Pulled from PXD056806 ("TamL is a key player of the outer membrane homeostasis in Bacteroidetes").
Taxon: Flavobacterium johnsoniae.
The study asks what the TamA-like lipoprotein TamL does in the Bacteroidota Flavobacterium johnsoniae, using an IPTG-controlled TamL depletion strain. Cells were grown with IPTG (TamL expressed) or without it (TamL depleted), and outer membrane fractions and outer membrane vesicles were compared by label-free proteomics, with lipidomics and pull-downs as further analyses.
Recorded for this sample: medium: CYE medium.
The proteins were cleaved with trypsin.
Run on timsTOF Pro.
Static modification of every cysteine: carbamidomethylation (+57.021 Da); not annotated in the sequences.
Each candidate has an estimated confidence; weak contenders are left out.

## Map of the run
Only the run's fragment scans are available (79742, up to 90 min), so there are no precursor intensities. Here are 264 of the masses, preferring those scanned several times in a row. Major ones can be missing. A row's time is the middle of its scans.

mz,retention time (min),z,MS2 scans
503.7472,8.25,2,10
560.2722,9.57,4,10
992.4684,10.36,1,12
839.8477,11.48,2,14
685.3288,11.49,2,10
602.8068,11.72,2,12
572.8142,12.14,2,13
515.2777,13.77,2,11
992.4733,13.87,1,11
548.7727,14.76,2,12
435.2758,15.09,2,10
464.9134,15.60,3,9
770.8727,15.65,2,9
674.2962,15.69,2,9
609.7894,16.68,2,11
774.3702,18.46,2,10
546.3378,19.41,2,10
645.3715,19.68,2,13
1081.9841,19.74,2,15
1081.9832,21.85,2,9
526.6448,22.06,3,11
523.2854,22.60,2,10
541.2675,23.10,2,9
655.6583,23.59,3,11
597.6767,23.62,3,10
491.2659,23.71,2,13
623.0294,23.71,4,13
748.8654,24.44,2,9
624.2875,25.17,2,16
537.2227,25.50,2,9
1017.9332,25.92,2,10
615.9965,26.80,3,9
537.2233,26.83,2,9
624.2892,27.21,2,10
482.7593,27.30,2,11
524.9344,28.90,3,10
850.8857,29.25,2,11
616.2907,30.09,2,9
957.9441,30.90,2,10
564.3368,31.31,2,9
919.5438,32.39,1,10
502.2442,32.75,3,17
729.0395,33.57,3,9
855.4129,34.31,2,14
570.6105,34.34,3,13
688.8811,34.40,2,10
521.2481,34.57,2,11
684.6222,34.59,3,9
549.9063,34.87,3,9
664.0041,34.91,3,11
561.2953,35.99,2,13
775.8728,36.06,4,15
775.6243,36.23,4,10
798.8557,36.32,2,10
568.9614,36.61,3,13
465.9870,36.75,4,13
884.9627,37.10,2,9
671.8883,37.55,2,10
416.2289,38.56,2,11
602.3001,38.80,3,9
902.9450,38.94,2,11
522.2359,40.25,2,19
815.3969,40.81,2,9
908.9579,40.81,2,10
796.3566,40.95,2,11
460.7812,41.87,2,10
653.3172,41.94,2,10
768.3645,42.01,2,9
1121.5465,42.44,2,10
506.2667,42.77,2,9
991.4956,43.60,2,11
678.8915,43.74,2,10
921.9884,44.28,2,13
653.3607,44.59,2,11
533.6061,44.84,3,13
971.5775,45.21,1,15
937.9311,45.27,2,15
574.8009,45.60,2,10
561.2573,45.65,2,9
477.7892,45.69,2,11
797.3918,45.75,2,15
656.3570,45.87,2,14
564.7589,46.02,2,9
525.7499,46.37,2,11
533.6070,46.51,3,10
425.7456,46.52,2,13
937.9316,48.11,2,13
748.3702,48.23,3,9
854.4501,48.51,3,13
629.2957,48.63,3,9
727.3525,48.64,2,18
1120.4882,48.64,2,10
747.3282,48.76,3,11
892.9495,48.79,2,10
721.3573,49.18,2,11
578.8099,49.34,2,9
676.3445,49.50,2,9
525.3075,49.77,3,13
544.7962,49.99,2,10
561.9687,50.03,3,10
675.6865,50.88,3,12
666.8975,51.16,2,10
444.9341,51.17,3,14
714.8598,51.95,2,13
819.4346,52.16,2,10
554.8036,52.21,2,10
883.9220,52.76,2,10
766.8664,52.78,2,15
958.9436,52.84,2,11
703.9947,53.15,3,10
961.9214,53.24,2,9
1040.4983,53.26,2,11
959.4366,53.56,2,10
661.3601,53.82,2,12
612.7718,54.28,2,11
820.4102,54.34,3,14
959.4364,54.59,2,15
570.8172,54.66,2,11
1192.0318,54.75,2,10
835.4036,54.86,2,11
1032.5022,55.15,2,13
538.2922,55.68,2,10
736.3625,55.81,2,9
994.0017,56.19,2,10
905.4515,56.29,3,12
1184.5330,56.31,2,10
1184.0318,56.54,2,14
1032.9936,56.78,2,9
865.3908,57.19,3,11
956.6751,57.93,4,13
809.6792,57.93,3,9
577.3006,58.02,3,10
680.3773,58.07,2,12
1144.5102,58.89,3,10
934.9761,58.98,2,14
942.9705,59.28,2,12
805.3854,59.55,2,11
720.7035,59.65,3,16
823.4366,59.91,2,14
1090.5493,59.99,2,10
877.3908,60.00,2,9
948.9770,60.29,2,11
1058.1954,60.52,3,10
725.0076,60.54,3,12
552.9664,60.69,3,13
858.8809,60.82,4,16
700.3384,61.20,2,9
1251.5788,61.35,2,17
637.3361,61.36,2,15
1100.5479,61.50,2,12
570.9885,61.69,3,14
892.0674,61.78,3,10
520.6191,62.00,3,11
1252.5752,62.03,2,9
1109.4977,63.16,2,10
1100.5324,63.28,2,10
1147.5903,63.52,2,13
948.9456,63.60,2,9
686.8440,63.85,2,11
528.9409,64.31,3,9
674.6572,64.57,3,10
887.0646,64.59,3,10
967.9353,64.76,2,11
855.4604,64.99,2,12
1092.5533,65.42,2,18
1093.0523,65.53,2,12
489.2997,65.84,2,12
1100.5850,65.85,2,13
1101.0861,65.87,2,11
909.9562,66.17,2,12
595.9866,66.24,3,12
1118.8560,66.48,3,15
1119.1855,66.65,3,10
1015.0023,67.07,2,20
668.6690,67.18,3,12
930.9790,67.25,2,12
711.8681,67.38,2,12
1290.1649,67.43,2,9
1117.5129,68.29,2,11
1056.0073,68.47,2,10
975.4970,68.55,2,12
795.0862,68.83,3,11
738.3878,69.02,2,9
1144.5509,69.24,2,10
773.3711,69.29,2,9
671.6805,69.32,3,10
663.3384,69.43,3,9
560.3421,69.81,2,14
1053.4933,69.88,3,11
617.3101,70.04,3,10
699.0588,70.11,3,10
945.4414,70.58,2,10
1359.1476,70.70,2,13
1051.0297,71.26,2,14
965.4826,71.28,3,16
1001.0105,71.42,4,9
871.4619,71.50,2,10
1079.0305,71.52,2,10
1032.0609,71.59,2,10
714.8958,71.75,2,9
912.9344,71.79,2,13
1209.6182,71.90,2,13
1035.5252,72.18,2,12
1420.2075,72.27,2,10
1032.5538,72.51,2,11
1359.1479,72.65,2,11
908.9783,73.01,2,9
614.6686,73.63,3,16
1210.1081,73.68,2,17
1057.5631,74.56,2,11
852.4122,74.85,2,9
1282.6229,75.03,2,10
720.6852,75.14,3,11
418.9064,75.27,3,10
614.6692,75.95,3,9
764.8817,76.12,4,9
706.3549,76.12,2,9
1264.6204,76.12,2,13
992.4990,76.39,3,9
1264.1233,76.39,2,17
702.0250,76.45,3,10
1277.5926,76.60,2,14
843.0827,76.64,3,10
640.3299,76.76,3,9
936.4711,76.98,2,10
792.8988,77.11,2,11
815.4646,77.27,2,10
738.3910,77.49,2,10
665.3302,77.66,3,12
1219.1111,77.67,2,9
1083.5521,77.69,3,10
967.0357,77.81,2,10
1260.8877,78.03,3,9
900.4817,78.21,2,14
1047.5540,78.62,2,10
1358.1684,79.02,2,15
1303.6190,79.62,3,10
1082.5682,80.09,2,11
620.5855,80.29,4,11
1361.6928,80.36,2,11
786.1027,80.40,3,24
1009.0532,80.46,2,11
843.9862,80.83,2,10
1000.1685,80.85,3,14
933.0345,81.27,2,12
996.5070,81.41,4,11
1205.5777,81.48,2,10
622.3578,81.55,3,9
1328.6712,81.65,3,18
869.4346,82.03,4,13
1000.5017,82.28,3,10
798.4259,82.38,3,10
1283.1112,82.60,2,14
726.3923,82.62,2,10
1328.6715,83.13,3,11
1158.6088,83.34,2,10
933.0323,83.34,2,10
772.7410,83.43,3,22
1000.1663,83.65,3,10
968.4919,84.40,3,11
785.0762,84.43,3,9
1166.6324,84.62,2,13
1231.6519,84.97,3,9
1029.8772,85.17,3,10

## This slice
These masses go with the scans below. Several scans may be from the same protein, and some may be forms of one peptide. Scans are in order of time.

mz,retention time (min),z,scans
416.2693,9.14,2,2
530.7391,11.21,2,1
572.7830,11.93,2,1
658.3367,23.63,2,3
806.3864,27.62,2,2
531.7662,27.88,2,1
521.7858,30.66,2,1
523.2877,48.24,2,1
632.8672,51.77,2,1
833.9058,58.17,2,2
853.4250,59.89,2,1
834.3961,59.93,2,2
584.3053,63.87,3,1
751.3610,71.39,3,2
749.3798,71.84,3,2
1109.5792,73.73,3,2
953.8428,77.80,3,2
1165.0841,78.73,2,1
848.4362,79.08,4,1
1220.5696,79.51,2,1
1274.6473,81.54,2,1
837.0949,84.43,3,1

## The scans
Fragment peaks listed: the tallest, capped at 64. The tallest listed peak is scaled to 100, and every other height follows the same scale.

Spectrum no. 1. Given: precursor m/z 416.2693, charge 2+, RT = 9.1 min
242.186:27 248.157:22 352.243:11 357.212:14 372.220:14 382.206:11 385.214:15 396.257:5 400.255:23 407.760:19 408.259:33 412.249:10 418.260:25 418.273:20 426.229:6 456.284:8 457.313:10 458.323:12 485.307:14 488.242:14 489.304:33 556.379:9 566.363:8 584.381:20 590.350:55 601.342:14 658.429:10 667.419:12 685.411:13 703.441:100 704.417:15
Assigned peaks: 248.157 = y2+ +TK, 418.260 = y4+ +AV, 489.304 = y5+ +A, 590.350 = y6+ +T, 703.441 = y7+ +L, 242.186 = b2+ +KL, 485.307 = b5+ +TAA, 584.381 = b6+ +V, 685.411 = b7+ +T, 400.255 = y4-H2O+, 396.257 = b4-H2O+, 566.363 = b6-H2O+, 667.419 = b7-H2O+, 457.313 = a5+, 556.379 = a6+, 407.760 = precursor-NH3++, 357.212 = internal LTAA
Top hit: KLTAAVTK (confident, 99%)
Source protein: SusC-like TonB-dependent receptor (Fjoh_4671, A5FAV4)

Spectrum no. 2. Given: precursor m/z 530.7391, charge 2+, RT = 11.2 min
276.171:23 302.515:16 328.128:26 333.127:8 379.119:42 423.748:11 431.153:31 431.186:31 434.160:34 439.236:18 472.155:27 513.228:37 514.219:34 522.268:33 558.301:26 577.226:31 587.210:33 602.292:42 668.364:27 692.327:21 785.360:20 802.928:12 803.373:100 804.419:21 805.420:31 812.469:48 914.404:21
Assigned peaks: 276.171 = y2+ +TR, 439.236 = y3+ +Y, 602.292 = y4+ +Y, 803.373 = y6+ +NS, 785.360 = y6-H2O+, 914.404 = y7-H2O+
Top hit: AGENSYYTR (confident, 99%)
Source protein: SusC-like TonB-dependent receptor (Fjoh_4671, A5FAV4)

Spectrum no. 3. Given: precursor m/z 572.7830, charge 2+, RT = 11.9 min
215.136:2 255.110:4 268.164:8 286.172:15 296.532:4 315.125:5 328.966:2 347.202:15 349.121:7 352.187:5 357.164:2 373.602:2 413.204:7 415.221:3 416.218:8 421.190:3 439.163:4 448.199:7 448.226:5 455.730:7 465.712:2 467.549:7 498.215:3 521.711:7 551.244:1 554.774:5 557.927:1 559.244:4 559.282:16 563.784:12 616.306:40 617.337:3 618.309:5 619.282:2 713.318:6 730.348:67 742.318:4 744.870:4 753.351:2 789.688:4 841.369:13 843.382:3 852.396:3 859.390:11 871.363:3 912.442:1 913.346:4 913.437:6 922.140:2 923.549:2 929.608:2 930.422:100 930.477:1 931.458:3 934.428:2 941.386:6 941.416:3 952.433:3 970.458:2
Assigned peaks: 347.202 = y3+ +ATR, 559.282 = y5+ +PD, 616.306 = y6+ +G, 730.348 = y7+ +N, 859.390 = y8+ +E, 930.422 = y9+ +A, 465.712 = y9++, 215.136 = b2+ +TI, 286.172 = b3+ +A, 415.221 = b4+ +E, 970.458 = b10+, 713.318 = y7-NH3+, 357.164 = y7-NH3++, 841.369 = y8-H2O+, 421.190 = y8-H2O++, 268.164 = b3-H2O+, 952.433 = b10-H2O+, 563.784 = precursor-H2O++
Top hit: TIAENGPDATR (confident, 99%)
Source protein: Isoleucine--tRNA ligase (ileS, A5FM29)

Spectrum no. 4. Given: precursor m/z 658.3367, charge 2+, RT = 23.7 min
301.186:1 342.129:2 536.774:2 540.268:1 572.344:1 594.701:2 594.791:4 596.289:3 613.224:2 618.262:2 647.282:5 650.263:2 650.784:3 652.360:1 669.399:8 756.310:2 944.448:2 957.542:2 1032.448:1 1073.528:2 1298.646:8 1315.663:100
Assigned peaks: 647.282 = y5+, 669.399 = b6+, 1315.663 = precursor+
Top hit: VM(ox)IPVLDDNQR (possible, 60%)
Source protein: Isoleucine--tRNA ligase (ileS, A5FM29), if the peptide is right

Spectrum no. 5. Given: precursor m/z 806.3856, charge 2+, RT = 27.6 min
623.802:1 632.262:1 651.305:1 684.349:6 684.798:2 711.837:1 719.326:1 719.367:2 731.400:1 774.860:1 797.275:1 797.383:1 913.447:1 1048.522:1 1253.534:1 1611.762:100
Assigned peaks: 719.367 = y7+, 684.349 = y12++, 1253.534 = b11+, 719.326 = b13++ +IA, 797.383 = precursor-H2O++, 1611.762 = precursor+
Top hit: EDLTYRDTSGDIAR (probable, 90%)
Source protein: SusC-like TonB-dependent receptor (Fjoh_4671, A5FAV4)

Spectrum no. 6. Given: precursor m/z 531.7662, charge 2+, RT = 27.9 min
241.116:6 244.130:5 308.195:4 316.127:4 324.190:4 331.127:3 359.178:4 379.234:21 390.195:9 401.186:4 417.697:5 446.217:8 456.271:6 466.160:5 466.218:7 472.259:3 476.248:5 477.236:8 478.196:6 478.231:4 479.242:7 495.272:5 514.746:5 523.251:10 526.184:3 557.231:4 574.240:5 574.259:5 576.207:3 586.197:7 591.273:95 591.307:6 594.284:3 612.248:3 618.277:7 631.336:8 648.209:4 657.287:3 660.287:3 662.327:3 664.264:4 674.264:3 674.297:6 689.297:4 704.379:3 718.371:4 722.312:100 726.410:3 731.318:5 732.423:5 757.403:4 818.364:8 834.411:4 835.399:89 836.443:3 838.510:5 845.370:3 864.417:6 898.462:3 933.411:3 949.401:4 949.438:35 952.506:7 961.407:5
Assigned peaks: 390.195 = y3+ +NEK, 477.236 = y4+ +S, 591.273 = y5+ +N, 722.312 = y6+ +M, 835.399 = y7+ +L, 949.438 = y8+ +N, 472.259 = b4+, 574.240 = y5-NH3+, 818.364 = y7-NH3+, 466.218 = y8-H2O++, 324.190 = b3-NH3+, 523.251 = precursor-NH3++, 316.127 = internal NSN, 331.127 = internal SNE
Top hit: LNLMNSNEK (confident, 99%)
Source protein: SusC-like TonB-dependent receptor (Fjoh_4671, A5FAV4)

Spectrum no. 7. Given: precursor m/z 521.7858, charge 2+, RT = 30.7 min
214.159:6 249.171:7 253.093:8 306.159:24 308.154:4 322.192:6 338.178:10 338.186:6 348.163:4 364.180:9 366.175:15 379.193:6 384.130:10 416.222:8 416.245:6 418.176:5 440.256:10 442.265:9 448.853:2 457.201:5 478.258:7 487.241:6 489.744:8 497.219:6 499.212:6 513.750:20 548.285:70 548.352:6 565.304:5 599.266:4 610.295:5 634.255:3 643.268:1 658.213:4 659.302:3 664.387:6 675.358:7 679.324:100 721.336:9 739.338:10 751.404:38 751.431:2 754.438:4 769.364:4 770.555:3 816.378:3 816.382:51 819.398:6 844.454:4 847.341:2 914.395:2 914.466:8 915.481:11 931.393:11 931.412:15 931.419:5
Assigned peaks: 565.304 = y5+, 751.404 = y7+ +SV, 914.466 = y8+ +Y, 379.193 = b3+ +KYS, 478.258 = b4+ +V, 548.285 = y5-NH3+
Top hit: KYSVFGSVR (probable, 95%)
Source protein: SusC-like TonB-dependent receptor (Fjoh_4671, A5FAV4)
Likely co-fragmented peptide: IDHMLEMR, charge 2, m/z 522.75; its peaks: 306.159 = y2+, 366.175 = b3+, 610.295 = b5+, 679.324 = y5+, 739.338 = b6+, 816.378 = y6+

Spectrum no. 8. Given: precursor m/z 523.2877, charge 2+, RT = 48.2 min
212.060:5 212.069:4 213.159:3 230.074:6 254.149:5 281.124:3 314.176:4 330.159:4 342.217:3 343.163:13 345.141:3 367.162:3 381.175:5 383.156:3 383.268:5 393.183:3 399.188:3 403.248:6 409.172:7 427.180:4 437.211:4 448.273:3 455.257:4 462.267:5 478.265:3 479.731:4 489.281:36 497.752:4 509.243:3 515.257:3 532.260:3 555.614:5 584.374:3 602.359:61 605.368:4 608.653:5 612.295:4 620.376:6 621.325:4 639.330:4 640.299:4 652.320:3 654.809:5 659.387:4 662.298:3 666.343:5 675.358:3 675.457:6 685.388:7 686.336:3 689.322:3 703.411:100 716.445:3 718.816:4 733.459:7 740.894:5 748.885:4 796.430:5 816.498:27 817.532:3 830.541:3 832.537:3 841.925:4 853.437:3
Assigned peaks: 489.281 = y4+, 602.359 = y5+ +L, 703.411 = y6+ +T, 816.498 = y7+ +L, 230.074 = b2+ +DN, 343.163 = b3+ +L, 685.388 = y6-H2O+, 212.069 = b2-H2O+, 427.180 = b4-NH3+, 853.437 = b8-H2O+
Top hit: DNLTLSNLR (confident, 99%)
Source protein: SusC-like TonB-dependent receptor (Fjoh_4671, A5FAV4)

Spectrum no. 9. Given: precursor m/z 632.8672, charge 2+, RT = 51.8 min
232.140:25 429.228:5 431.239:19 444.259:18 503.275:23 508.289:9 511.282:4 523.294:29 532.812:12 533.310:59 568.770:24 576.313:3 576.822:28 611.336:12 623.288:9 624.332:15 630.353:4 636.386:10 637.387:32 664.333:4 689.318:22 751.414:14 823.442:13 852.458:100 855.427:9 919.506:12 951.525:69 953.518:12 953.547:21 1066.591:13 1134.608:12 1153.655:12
Assigned peaks: 523.294 = y4+, 636.386 = y5+ +I, 751.414 = y6+ +D, 852.458 = y7+ +T, 951.525 = y8+ +V, 532.812 = y9++ +I, 576.313 = y10++ +S, 1134.608 = y10-NH3+, 611.336 = b6-H2O+
Top hit: ISIVTDIYGRK (confident, 99%)
Source protein: SusC-like TonB-dependent receptor (Fjoh_4671, A5FAV4)

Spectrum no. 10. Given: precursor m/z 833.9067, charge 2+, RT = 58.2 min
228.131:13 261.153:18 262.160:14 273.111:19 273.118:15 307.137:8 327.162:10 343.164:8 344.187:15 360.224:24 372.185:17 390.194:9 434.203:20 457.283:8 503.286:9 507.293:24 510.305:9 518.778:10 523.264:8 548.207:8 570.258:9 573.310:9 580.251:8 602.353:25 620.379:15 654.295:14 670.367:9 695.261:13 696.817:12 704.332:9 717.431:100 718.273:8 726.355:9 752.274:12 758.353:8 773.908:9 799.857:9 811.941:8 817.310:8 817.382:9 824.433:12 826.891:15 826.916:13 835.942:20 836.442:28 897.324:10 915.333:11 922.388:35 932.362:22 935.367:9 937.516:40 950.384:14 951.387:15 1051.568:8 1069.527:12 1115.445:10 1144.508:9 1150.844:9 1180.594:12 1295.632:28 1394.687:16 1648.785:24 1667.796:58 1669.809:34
Assigned peaks: 261.153 = y2+ +NK, 360.224 = y3+ +V, 507.293 = y4+ +F, 620.379 = y5+ +L, 717.431 = y6+ +P, 937.516 = y8+ +GY, 1051.568 = y9+ +N, 1180.594 = y10+ +E, 1295.632 = y11+ +D, 1394.687 = y12+ +V, 726.355 = y13++ +G, 273.118 = b3+ +TNG, 372.185 = b4+ +V, 950.384 = b9+, 932.362 = b9-H2O+, 922.388 = a9+, 457.283 = internal PLFV, 951.387 = b9+ isotope
Top hit: TNGVDENGYPLFVNK (confident, 99%)
Source protein: SusC-like TonB-dependent receptor (Fjoh_4671, A5FAV4)

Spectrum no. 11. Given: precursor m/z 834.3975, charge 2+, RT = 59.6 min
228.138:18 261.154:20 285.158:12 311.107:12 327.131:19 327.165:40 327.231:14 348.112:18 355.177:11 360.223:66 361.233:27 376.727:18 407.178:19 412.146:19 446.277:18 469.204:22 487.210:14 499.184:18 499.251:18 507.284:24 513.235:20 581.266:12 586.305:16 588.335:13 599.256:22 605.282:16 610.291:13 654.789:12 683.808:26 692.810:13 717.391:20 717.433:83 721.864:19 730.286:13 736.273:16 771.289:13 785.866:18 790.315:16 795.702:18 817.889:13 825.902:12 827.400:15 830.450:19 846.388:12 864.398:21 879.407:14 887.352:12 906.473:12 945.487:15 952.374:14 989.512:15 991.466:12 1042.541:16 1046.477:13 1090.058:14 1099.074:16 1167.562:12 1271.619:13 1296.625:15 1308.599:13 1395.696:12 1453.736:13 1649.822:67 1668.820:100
Compared with scan 10, this peptide measures about 0.98 Da heavier. Recurring here: scan 10's y2+, y3+, y4+ and y6+. Shifted by that mass: that scan's y11+ to 1296.625, y12+ to 1395.696.
Assigned peaks: 261.154 = y2+ +NK, 360.223 = y3+ +V, 507.284 = y4+ +F, 717.433 = y6+ +PL, 1296.625 = y11+, 1395.696 = y12+ +V, 487.210 = b5+, 1308.599 = b12+, 469.204 = b5-H2O+, 771.289 = b8-NH3+, 825.902 = precursor-NH3++
Top hit: TNGVDEN(deam)GYPLFVNK (probable, 90%)
Source protein: SusC-like TonB-dependent receptor (Fjoh_4671, A5FAV4)

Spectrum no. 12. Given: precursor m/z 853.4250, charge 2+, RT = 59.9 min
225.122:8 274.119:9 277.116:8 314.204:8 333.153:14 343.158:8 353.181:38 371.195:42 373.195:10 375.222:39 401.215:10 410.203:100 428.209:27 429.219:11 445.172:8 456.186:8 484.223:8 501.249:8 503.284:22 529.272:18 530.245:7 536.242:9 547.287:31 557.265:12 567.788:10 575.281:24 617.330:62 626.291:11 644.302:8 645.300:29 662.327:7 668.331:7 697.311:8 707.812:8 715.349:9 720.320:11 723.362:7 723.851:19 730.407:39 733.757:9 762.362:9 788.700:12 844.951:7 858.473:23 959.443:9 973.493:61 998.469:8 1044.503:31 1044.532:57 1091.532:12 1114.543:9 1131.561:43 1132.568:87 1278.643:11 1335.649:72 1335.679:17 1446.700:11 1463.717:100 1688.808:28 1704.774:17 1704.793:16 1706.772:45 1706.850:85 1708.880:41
Assigned peaks: 375.222 = y3+ +LDK, 503.284 = y4+ +Q, 617.330 = y5+ +N, 730.407 = y6+ +I, 858.473 = y7+ +Q, 973.493 = y8+ +D, 1044.532 = y9+ +A, 1131.561 = y10+ +S, 1278.643 = y11+ +F, 1335.649 = y12+ +G, 668.331 = y12++, 1463.717 = y13+ +Q, 371.195 = b3+ +EIQ, 428.209 = b4+ +G, 575.281 = b5+ +F, 662.327 = b6+ +S, 1114.543 = y10-NH3+, 1446.700 = y13-NH3+, 723.362 = y13-H2O++, 723.851 = y13-NH3++, 225.122 = b2-H2O+, 353.181 = b3-H2O+, 410.203 = b4-H2O+, 557.265 = b5-H2O+, 644.302 = b6-H2O+, 645.300 = b6-NH3+, 715.349 = b7-H2O+, 547.287 = a5+
Top hit: EIQGFSADQINQLDK (confident, 99%)
Source protein: Isoleucine--tRNA ligase (ileS, A5FM29)

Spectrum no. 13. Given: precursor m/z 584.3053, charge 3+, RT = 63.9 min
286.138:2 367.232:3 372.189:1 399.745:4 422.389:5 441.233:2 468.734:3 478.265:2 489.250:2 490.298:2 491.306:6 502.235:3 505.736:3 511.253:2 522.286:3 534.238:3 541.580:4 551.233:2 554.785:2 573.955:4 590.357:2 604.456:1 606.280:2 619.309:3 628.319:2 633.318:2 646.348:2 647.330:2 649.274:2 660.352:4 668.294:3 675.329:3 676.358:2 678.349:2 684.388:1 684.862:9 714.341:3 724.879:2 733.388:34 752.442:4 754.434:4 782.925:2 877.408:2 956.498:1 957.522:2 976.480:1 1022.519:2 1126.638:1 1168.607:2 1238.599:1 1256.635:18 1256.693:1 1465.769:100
Assigned peaks: none
Top hit: unknown

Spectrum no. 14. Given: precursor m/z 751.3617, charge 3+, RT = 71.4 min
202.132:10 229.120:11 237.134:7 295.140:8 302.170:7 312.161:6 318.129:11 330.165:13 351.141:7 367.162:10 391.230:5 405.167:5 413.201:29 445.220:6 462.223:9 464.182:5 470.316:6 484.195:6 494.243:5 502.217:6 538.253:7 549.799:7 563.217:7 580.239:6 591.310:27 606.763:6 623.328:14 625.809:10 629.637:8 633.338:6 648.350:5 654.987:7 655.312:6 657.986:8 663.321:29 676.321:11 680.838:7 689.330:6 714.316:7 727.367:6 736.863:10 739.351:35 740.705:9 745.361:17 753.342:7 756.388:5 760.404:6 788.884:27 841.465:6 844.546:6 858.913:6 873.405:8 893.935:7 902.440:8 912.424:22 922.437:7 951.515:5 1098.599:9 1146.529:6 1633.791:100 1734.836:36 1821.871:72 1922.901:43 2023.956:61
Assigned peaks: 391.230 = y3+ +FPK, 591.310 = y5+ +AE, 841.465 = y7+ +HL, 1098.599 = y10+ +ASV, 549.799 = y10++, 623.328 = y11++ +F, 680.838 = y12++ +D, 745.361 = y13++ +E, 788.884 = y14++ +S, 1633.791 = y15+ +G, 1734.836 = y16+ +T, 1821.871 = y17+ +S, 1922.901 = y18+ +T, 2023.956 = y19+ +T, 229.120 = b2+ +DL, 330.165 = b3+ +T, 676.321 = b7+, 736.863 = y13-NH3++, 858.913 = y16-H2O++, 902.440 = y17-H2O++, 312.161 = b3-H2O+, 413.201 = b4-H2O+, 922.437 = b18-H2O++, 302.170 = a3+, 237.134 = internal VH
Top hit: DLTTSTGSEDFASVHLAEFPK (confident, 99%)
Source protein: Isoleucine--tRNA ligase (ileS, A5FM29)

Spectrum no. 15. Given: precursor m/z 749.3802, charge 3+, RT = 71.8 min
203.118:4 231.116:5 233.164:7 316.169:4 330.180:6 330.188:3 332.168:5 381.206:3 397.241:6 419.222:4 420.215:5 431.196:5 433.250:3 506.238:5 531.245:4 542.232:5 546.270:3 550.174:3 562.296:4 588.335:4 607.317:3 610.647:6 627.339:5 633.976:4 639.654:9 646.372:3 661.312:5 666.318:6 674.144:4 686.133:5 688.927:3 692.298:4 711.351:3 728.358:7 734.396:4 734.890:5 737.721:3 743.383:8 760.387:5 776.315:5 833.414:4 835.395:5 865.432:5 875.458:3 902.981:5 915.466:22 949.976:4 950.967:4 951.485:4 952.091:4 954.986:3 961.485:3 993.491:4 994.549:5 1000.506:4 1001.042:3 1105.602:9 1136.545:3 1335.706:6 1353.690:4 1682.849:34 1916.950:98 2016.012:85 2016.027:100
Assigned peaks: 381.206 = y3+ +FSK, 607.317 = y5+ +PE, 1105.602 = y9+, 1353.690 = y11+ +TF, 734.396 = y12++ +N, 1682.849 = y14+ +NT, 915.466 = y15++ +F, 1916.950 = y16+ +S, 639.654 = y16+++, 2016.012 = y17+ +V, 231.116 = b2+ +MV, 330.188 = b3+ +V, 1335.706 = y11-H2O+, 833.414 = y14-NH3++, 949.976 = y16-H2O++, 546.270 = b5-H2O+, 661.312 = b6-NH3+, 203.118 = a2+, 743.383 = precursor-H2O+++
Top hit: MVVSFNTNTFITQRPEFSK (confident, 99%)
Source protein: SusC-like TonB-dependent receptor (Fjoh_4671, A5FAV4)

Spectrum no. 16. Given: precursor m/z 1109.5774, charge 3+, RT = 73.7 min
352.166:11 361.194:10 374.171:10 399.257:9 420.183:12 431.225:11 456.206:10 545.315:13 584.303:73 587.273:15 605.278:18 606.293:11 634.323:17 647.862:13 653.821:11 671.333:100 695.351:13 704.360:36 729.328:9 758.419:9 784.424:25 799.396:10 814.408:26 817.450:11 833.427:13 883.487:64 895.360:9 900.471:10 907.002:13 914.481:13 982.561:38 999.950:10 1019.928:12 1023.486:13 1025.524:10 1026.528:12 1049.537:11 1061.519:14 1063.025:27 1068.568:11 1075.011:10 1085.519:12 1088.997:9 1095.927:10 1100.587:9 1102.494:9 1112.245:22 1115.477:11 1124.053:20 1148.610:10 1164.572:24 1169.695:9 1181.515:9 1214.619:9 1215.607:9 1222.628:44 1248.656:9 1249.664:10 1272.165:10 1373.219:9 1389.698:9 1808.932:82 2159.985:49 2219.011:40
Assigned peaks: 584.303 = y5+, 671.333 = y6+ +S, 784.424 = y7+ +I, 883.487 = y8+ +V, 982.561 = y9+ +V, 1808.932 = y17+, 1068.568 = y20++ +TIL, 704.360 = b7+, 587.273 = b6-H2O+, 814.408 = b9-H2O+, 399.257 = internal TVVV
Top hit: GTSPYVVGANSTGTILPGNTEQTVVVISPPNEK (probable, 90%)
Source protein: SusC-like TonB-dependent receptor (Fjoh_4671, A5FAV4)

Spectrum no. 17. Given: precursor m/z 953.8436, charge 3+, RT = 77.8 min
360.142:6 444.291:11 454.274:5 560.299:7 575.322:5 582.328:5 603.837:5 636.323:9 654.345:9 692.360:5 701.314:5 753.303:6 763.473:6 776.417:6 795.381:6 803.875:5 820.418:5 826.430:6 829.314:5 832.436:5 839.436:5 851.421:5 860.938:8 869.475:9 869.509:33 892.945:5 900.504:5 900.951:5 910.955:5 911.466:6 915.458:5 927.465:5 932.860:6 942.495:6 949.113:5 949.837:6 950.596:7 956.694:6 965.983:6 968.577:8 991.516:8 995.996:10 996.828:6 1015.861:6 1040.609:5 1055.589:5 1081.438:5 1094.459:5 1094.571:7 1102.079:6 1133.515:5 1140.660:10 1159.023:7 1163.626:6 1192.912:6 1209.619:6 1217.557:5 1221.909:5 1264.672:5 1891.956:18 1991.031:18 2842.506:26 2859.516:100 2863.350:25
Assigned peaks: 560.299 = y5+, 869.509 = y8+ +PLV, 968.577 = y9+ +V, 1140.660 = y11+ +TA, 654.345 = b6+, 910.955 = b17++, 1891.956 = b18+ +A, 1991.031 = b19+ +V, 995.996 = b19++, 1264.672 = b24++, 826.430 = y16-NH3++, 1094.571 = y21-H2O++, 636.323 = b6-H2O+, 851.421 = b16-H2O++, 2859.516 = precursor+
Top hit: EAKPEVPPMLVLDENGTAVPLVDLQGK (probable, 90%)
Source protein: Isoleucine--tRNA ligase (ileS, A5FM29)

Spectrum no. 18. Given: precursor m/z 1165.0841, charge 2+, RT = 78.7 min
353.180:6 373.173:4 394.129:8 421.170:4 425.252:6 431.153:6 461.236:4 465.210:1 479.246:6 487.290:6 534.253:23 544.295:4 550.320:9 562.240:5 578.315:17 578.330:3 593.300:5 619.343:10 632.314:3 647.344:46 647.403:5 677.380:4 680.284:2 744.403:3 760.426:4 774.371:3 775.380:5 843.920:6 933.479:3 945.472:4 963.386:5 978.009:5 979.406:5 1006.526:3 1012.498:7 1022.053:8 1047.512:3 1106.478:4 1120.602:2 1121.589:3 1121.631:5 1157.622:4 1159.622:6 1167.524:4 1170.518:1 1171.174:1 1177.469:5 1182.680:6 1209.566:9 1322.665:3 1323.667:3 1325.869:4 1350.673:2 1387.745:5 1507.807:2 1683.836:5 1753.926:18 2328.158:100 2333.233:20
Assigned peaks: 1209.566 = y10+, 1322.665 = y11+ +L, 421.170 = b3+ +YEQ, 534.253 = b4+ +L, 647.344 = b5+ +L, 744.403 = b6+ +P, 1006.526 = b8+ +YV, 1507.807 = b12+, 619.343 = a5+, 487.290 = internal LLPY, 1323.667 = y11+ isotope
Top hit: YEQLLPYVLPYQNAENAFR via the M+1 peak (possible, 50%); else YEQLLPYVLPYENAENAFR (unlikely, 10%)
The fragments do not clearly separate these candidates.
Source protein: Isoleucine--tRNA ligase (ileS, A5FM29), if the peptide is right

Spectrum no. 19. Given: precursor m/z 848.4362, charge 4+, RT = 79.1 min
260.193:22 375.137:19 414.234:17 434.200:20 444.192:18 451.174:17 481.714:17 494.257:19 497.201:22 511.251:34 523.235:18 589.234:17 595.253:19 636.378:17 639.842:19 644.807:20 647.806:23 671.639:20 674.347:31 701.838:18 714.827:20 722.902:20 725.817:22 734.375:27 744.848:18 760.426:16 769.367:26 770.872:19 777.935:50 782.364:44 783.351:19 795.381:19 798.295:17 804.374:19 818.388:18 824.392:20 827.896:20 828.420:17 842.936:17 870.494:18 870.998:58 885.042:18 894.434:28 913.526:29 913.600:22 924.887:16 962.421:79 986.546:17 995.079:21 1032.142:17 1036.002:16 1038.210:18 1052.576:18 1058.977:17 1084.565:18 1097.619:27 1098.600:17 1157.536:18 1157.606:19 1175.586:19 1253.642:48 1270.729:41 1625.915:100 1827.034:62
Assigned peaks: 260.193 = y2+ +LK, 1270.729 = y11+, 777.935 = y14++ +GLN, 1625.915 = y15+ +A, 913.526 = y17++ +SI, 962.421 = b8+, 481.714 = b8++, 644.807 = b11++ +VLN, 701.838 = b12++ +N, 783.351 = b13++ +Y, 986.546 = y18-NH3++, 1157.536 = b10-NH3+
Top hit: NFDKDNIDVLNNYSIAGLNPDDIKDITILK (probable, 90%)
Source protein: SusC-like TonB-dependent receptor (Fjoh_4671, A5FAV4)

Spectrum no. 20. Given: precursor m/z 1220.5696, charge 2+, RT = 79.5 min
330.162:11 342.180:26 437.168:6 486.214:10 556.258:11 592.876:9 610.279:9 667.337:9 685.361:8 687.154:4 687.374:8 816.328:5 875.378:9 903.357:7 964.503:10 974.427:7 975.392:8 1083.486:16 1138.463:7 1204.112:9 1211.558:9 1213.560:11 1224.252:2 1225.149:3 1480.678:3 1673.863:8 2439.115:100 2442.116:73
Assigned peaks: 556.258 = y4+, 816.328 = y6+ +EM, 903.357 = y7+ +S, 974.427 = y8+ +A, 342.180 = b3+ +NQV, 685.361 = b6+ +ETL, 667.337 = b6-H2O+, 1211.558 = precursor-H2O++
Top hit: NQVETLNYLDIYASEMSYMR (probable, 90%)
Source protein: SusC-like TonB-dependent receptor (Fjoh_4671, A5FAV4)

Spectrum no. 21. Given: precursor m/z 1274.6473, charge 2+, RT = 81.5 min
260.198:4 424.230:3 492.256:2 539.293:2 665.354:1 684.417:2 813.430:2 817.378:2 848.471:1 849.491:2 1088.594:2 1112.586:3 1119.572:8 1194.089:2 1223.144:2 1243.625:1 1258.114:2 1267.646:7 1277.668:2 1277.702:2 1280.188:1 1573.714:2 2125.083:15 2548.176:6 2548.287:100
Assigned peaks: 260.198 = y2+ +LK, 665.354 = y5+ +QYN, 2125.083 = y19+, 1119.572 = y20++ +L, 424.230 = b3+ +YFL, 1088.594 = b10+, 2548.287 = precursor+
Top hit: YFLPVGGIIQNSNADFFQYNLK (possible, 60%)
Source protein: SusC-like TonB-dependent receptor (Fjoh_4671, A5FAV4), if the peptide is right

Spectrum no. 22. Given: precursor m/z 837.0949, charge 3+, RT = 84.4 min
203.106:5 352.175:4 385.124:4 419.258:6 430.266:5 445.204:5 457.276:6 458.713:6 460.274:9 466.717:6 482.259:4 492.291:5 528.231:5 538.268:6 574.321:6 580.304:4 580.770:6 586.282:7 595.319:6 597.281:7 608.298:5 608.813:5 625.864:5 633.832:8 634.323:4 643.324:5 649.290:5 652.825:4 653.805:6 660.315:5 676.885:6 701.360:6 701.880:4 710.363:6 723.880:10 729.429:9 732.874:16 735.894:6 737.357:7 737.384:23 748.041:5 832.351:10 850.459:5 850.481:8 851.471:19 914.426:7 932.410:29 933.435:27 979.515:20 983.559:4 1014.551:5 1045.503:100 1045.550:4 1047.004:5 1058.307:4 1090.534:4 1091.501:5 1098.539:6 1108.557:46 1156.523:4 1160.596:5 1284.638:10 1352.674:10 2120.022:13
Assigned peaks: 460.274 = y4+, 574.321 = y5+ +N, 737.384 = y6+ +Y, 850.459 = y7+ +L, 979.515 = y8+ +E, 1108.557 = y9+ +E, 732.874 = y13++, 932.410 = b8+, 466.717 = b8++, 1045.503 = b9+ +I, 608.298 = b11++ +IG, 701.360 = b13++ +SV, 1090.534 = y9-H2O+, 595.319 = y10-H2O++, 723.880 = y13-H2O++, 914.426 = b8-H2O+, 1284.638 = b12-H2O+, 643.324 = b12-NH3++, 203.106 = a2+
Top hit: TEDKTEEVIIGSVEELYNAIEK (probable, 90%)
Source protein: Isoleucine--tRNA ligase (ileS, A5FM29)

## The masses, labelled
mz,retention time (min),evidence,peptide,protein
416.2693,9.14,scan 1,KLTAAVTK,SusC-like TonB-dependent receptor (A5FAV4)
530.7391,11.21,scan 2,AGENSYYTR,SusC-like TonB-dependent receptor (A5FAV4)
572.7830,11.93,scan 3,TIAENGPDATR,ileS
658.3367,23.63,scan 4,VM(ox)IPVLDDNQR (uncertain),"ileS, if the peptide is right"
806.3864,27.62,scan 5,EDLTYRDTSGDIAR,SusC-like TonB-dependent receptor (A5FAV4)
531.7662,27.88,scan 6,LNLMNSNEK,SusC-like TonB-dependent receptor (A5FAV4)
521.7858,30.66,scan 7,KYSVFGSVR,SusC-like TonB-dependent receptor (A5FAV4)
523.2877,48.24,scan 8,DNLTLSNLR,SusC-like TonB-dependent receptor (A5FAV4)
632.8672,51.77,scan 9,ISIVTDIYGRK,SusC-like TonB-dependent receptor (A5FAV4)
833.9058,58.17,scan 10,TNGVDENGYPLFVNK,SusC-like TonB-dependent receptor (A5FAV4)
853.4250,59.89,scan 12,EIQGFSADQINQLDK,ileS
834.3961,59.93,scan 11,TNGVDEN(deam)GYPLFVNK,SusC-like TonB-dependent receptor (A5FAV4)
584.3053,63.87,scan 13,not assigned,-
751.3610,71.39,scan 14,DLTTSTGSEDFASVHLAEFPK,ileS
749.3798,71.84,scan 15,MVVSFNTNTFITQRPEFSK,SusC-like TonB-dependent receptor (A5FAV4)
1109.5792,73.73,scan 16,GTSPYVVGANSTGTILPGNTEQTVVVISPPNEK,SusC-like TonB-dependent receptor (A5FAV4)
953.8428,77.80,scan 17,EAKPEVPPMLVLDENGTAVPLVDLQGK,ileS
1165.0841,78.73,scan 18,YEQLLPYVLPYQNAENAFR via the M+1 peak (uncertain),"ileS, if the peptide is right"
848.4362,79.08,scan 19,NFDKDNIDVLNNYSIAGLNPDDIKDITILK,SusC-like TonB-dependent receptor (A5FAV4)
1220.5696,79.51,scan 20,NQVETLNYLDIYASEMSYMR,SusC-like TonB-dependent receptor (A5FAV4)
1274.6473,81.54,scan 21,YFLPVGGIIQNSNADFFQYNLK (uncertain),"SusC-like TonB-dependent receptor (A5FAV4), if the peptide is right"
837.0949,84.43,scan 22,TEDKTEEVIIGSVEELYNAIEK,ileS

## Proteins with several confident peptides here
- Scans 1, 2, 5, 6, 7, 8, 9, 10, 11, 15, 16, 19 and 20: 12 peptides of SusC-like TonB-dependent receptor (Fjoh_4671, A5FAV4). These scans cover residues 131-138, 209-238, 267-294, 305-318, 530-538, 661-669, 704-712, 726-758, 780-790, 877-891 and 1024-1043 of its 1111 residues. Scan 21 may belong here too.
- Scans 3, 12, 14, 17 and 22: 5 peptides of Isoleucine--tRNA ligase (ileS, A5FM29). These scans cover residues 375-401, 528-549, 696-706, 860-880 and 986-1000 of its 1133 residues. Scans 4 and 18 may belong here too.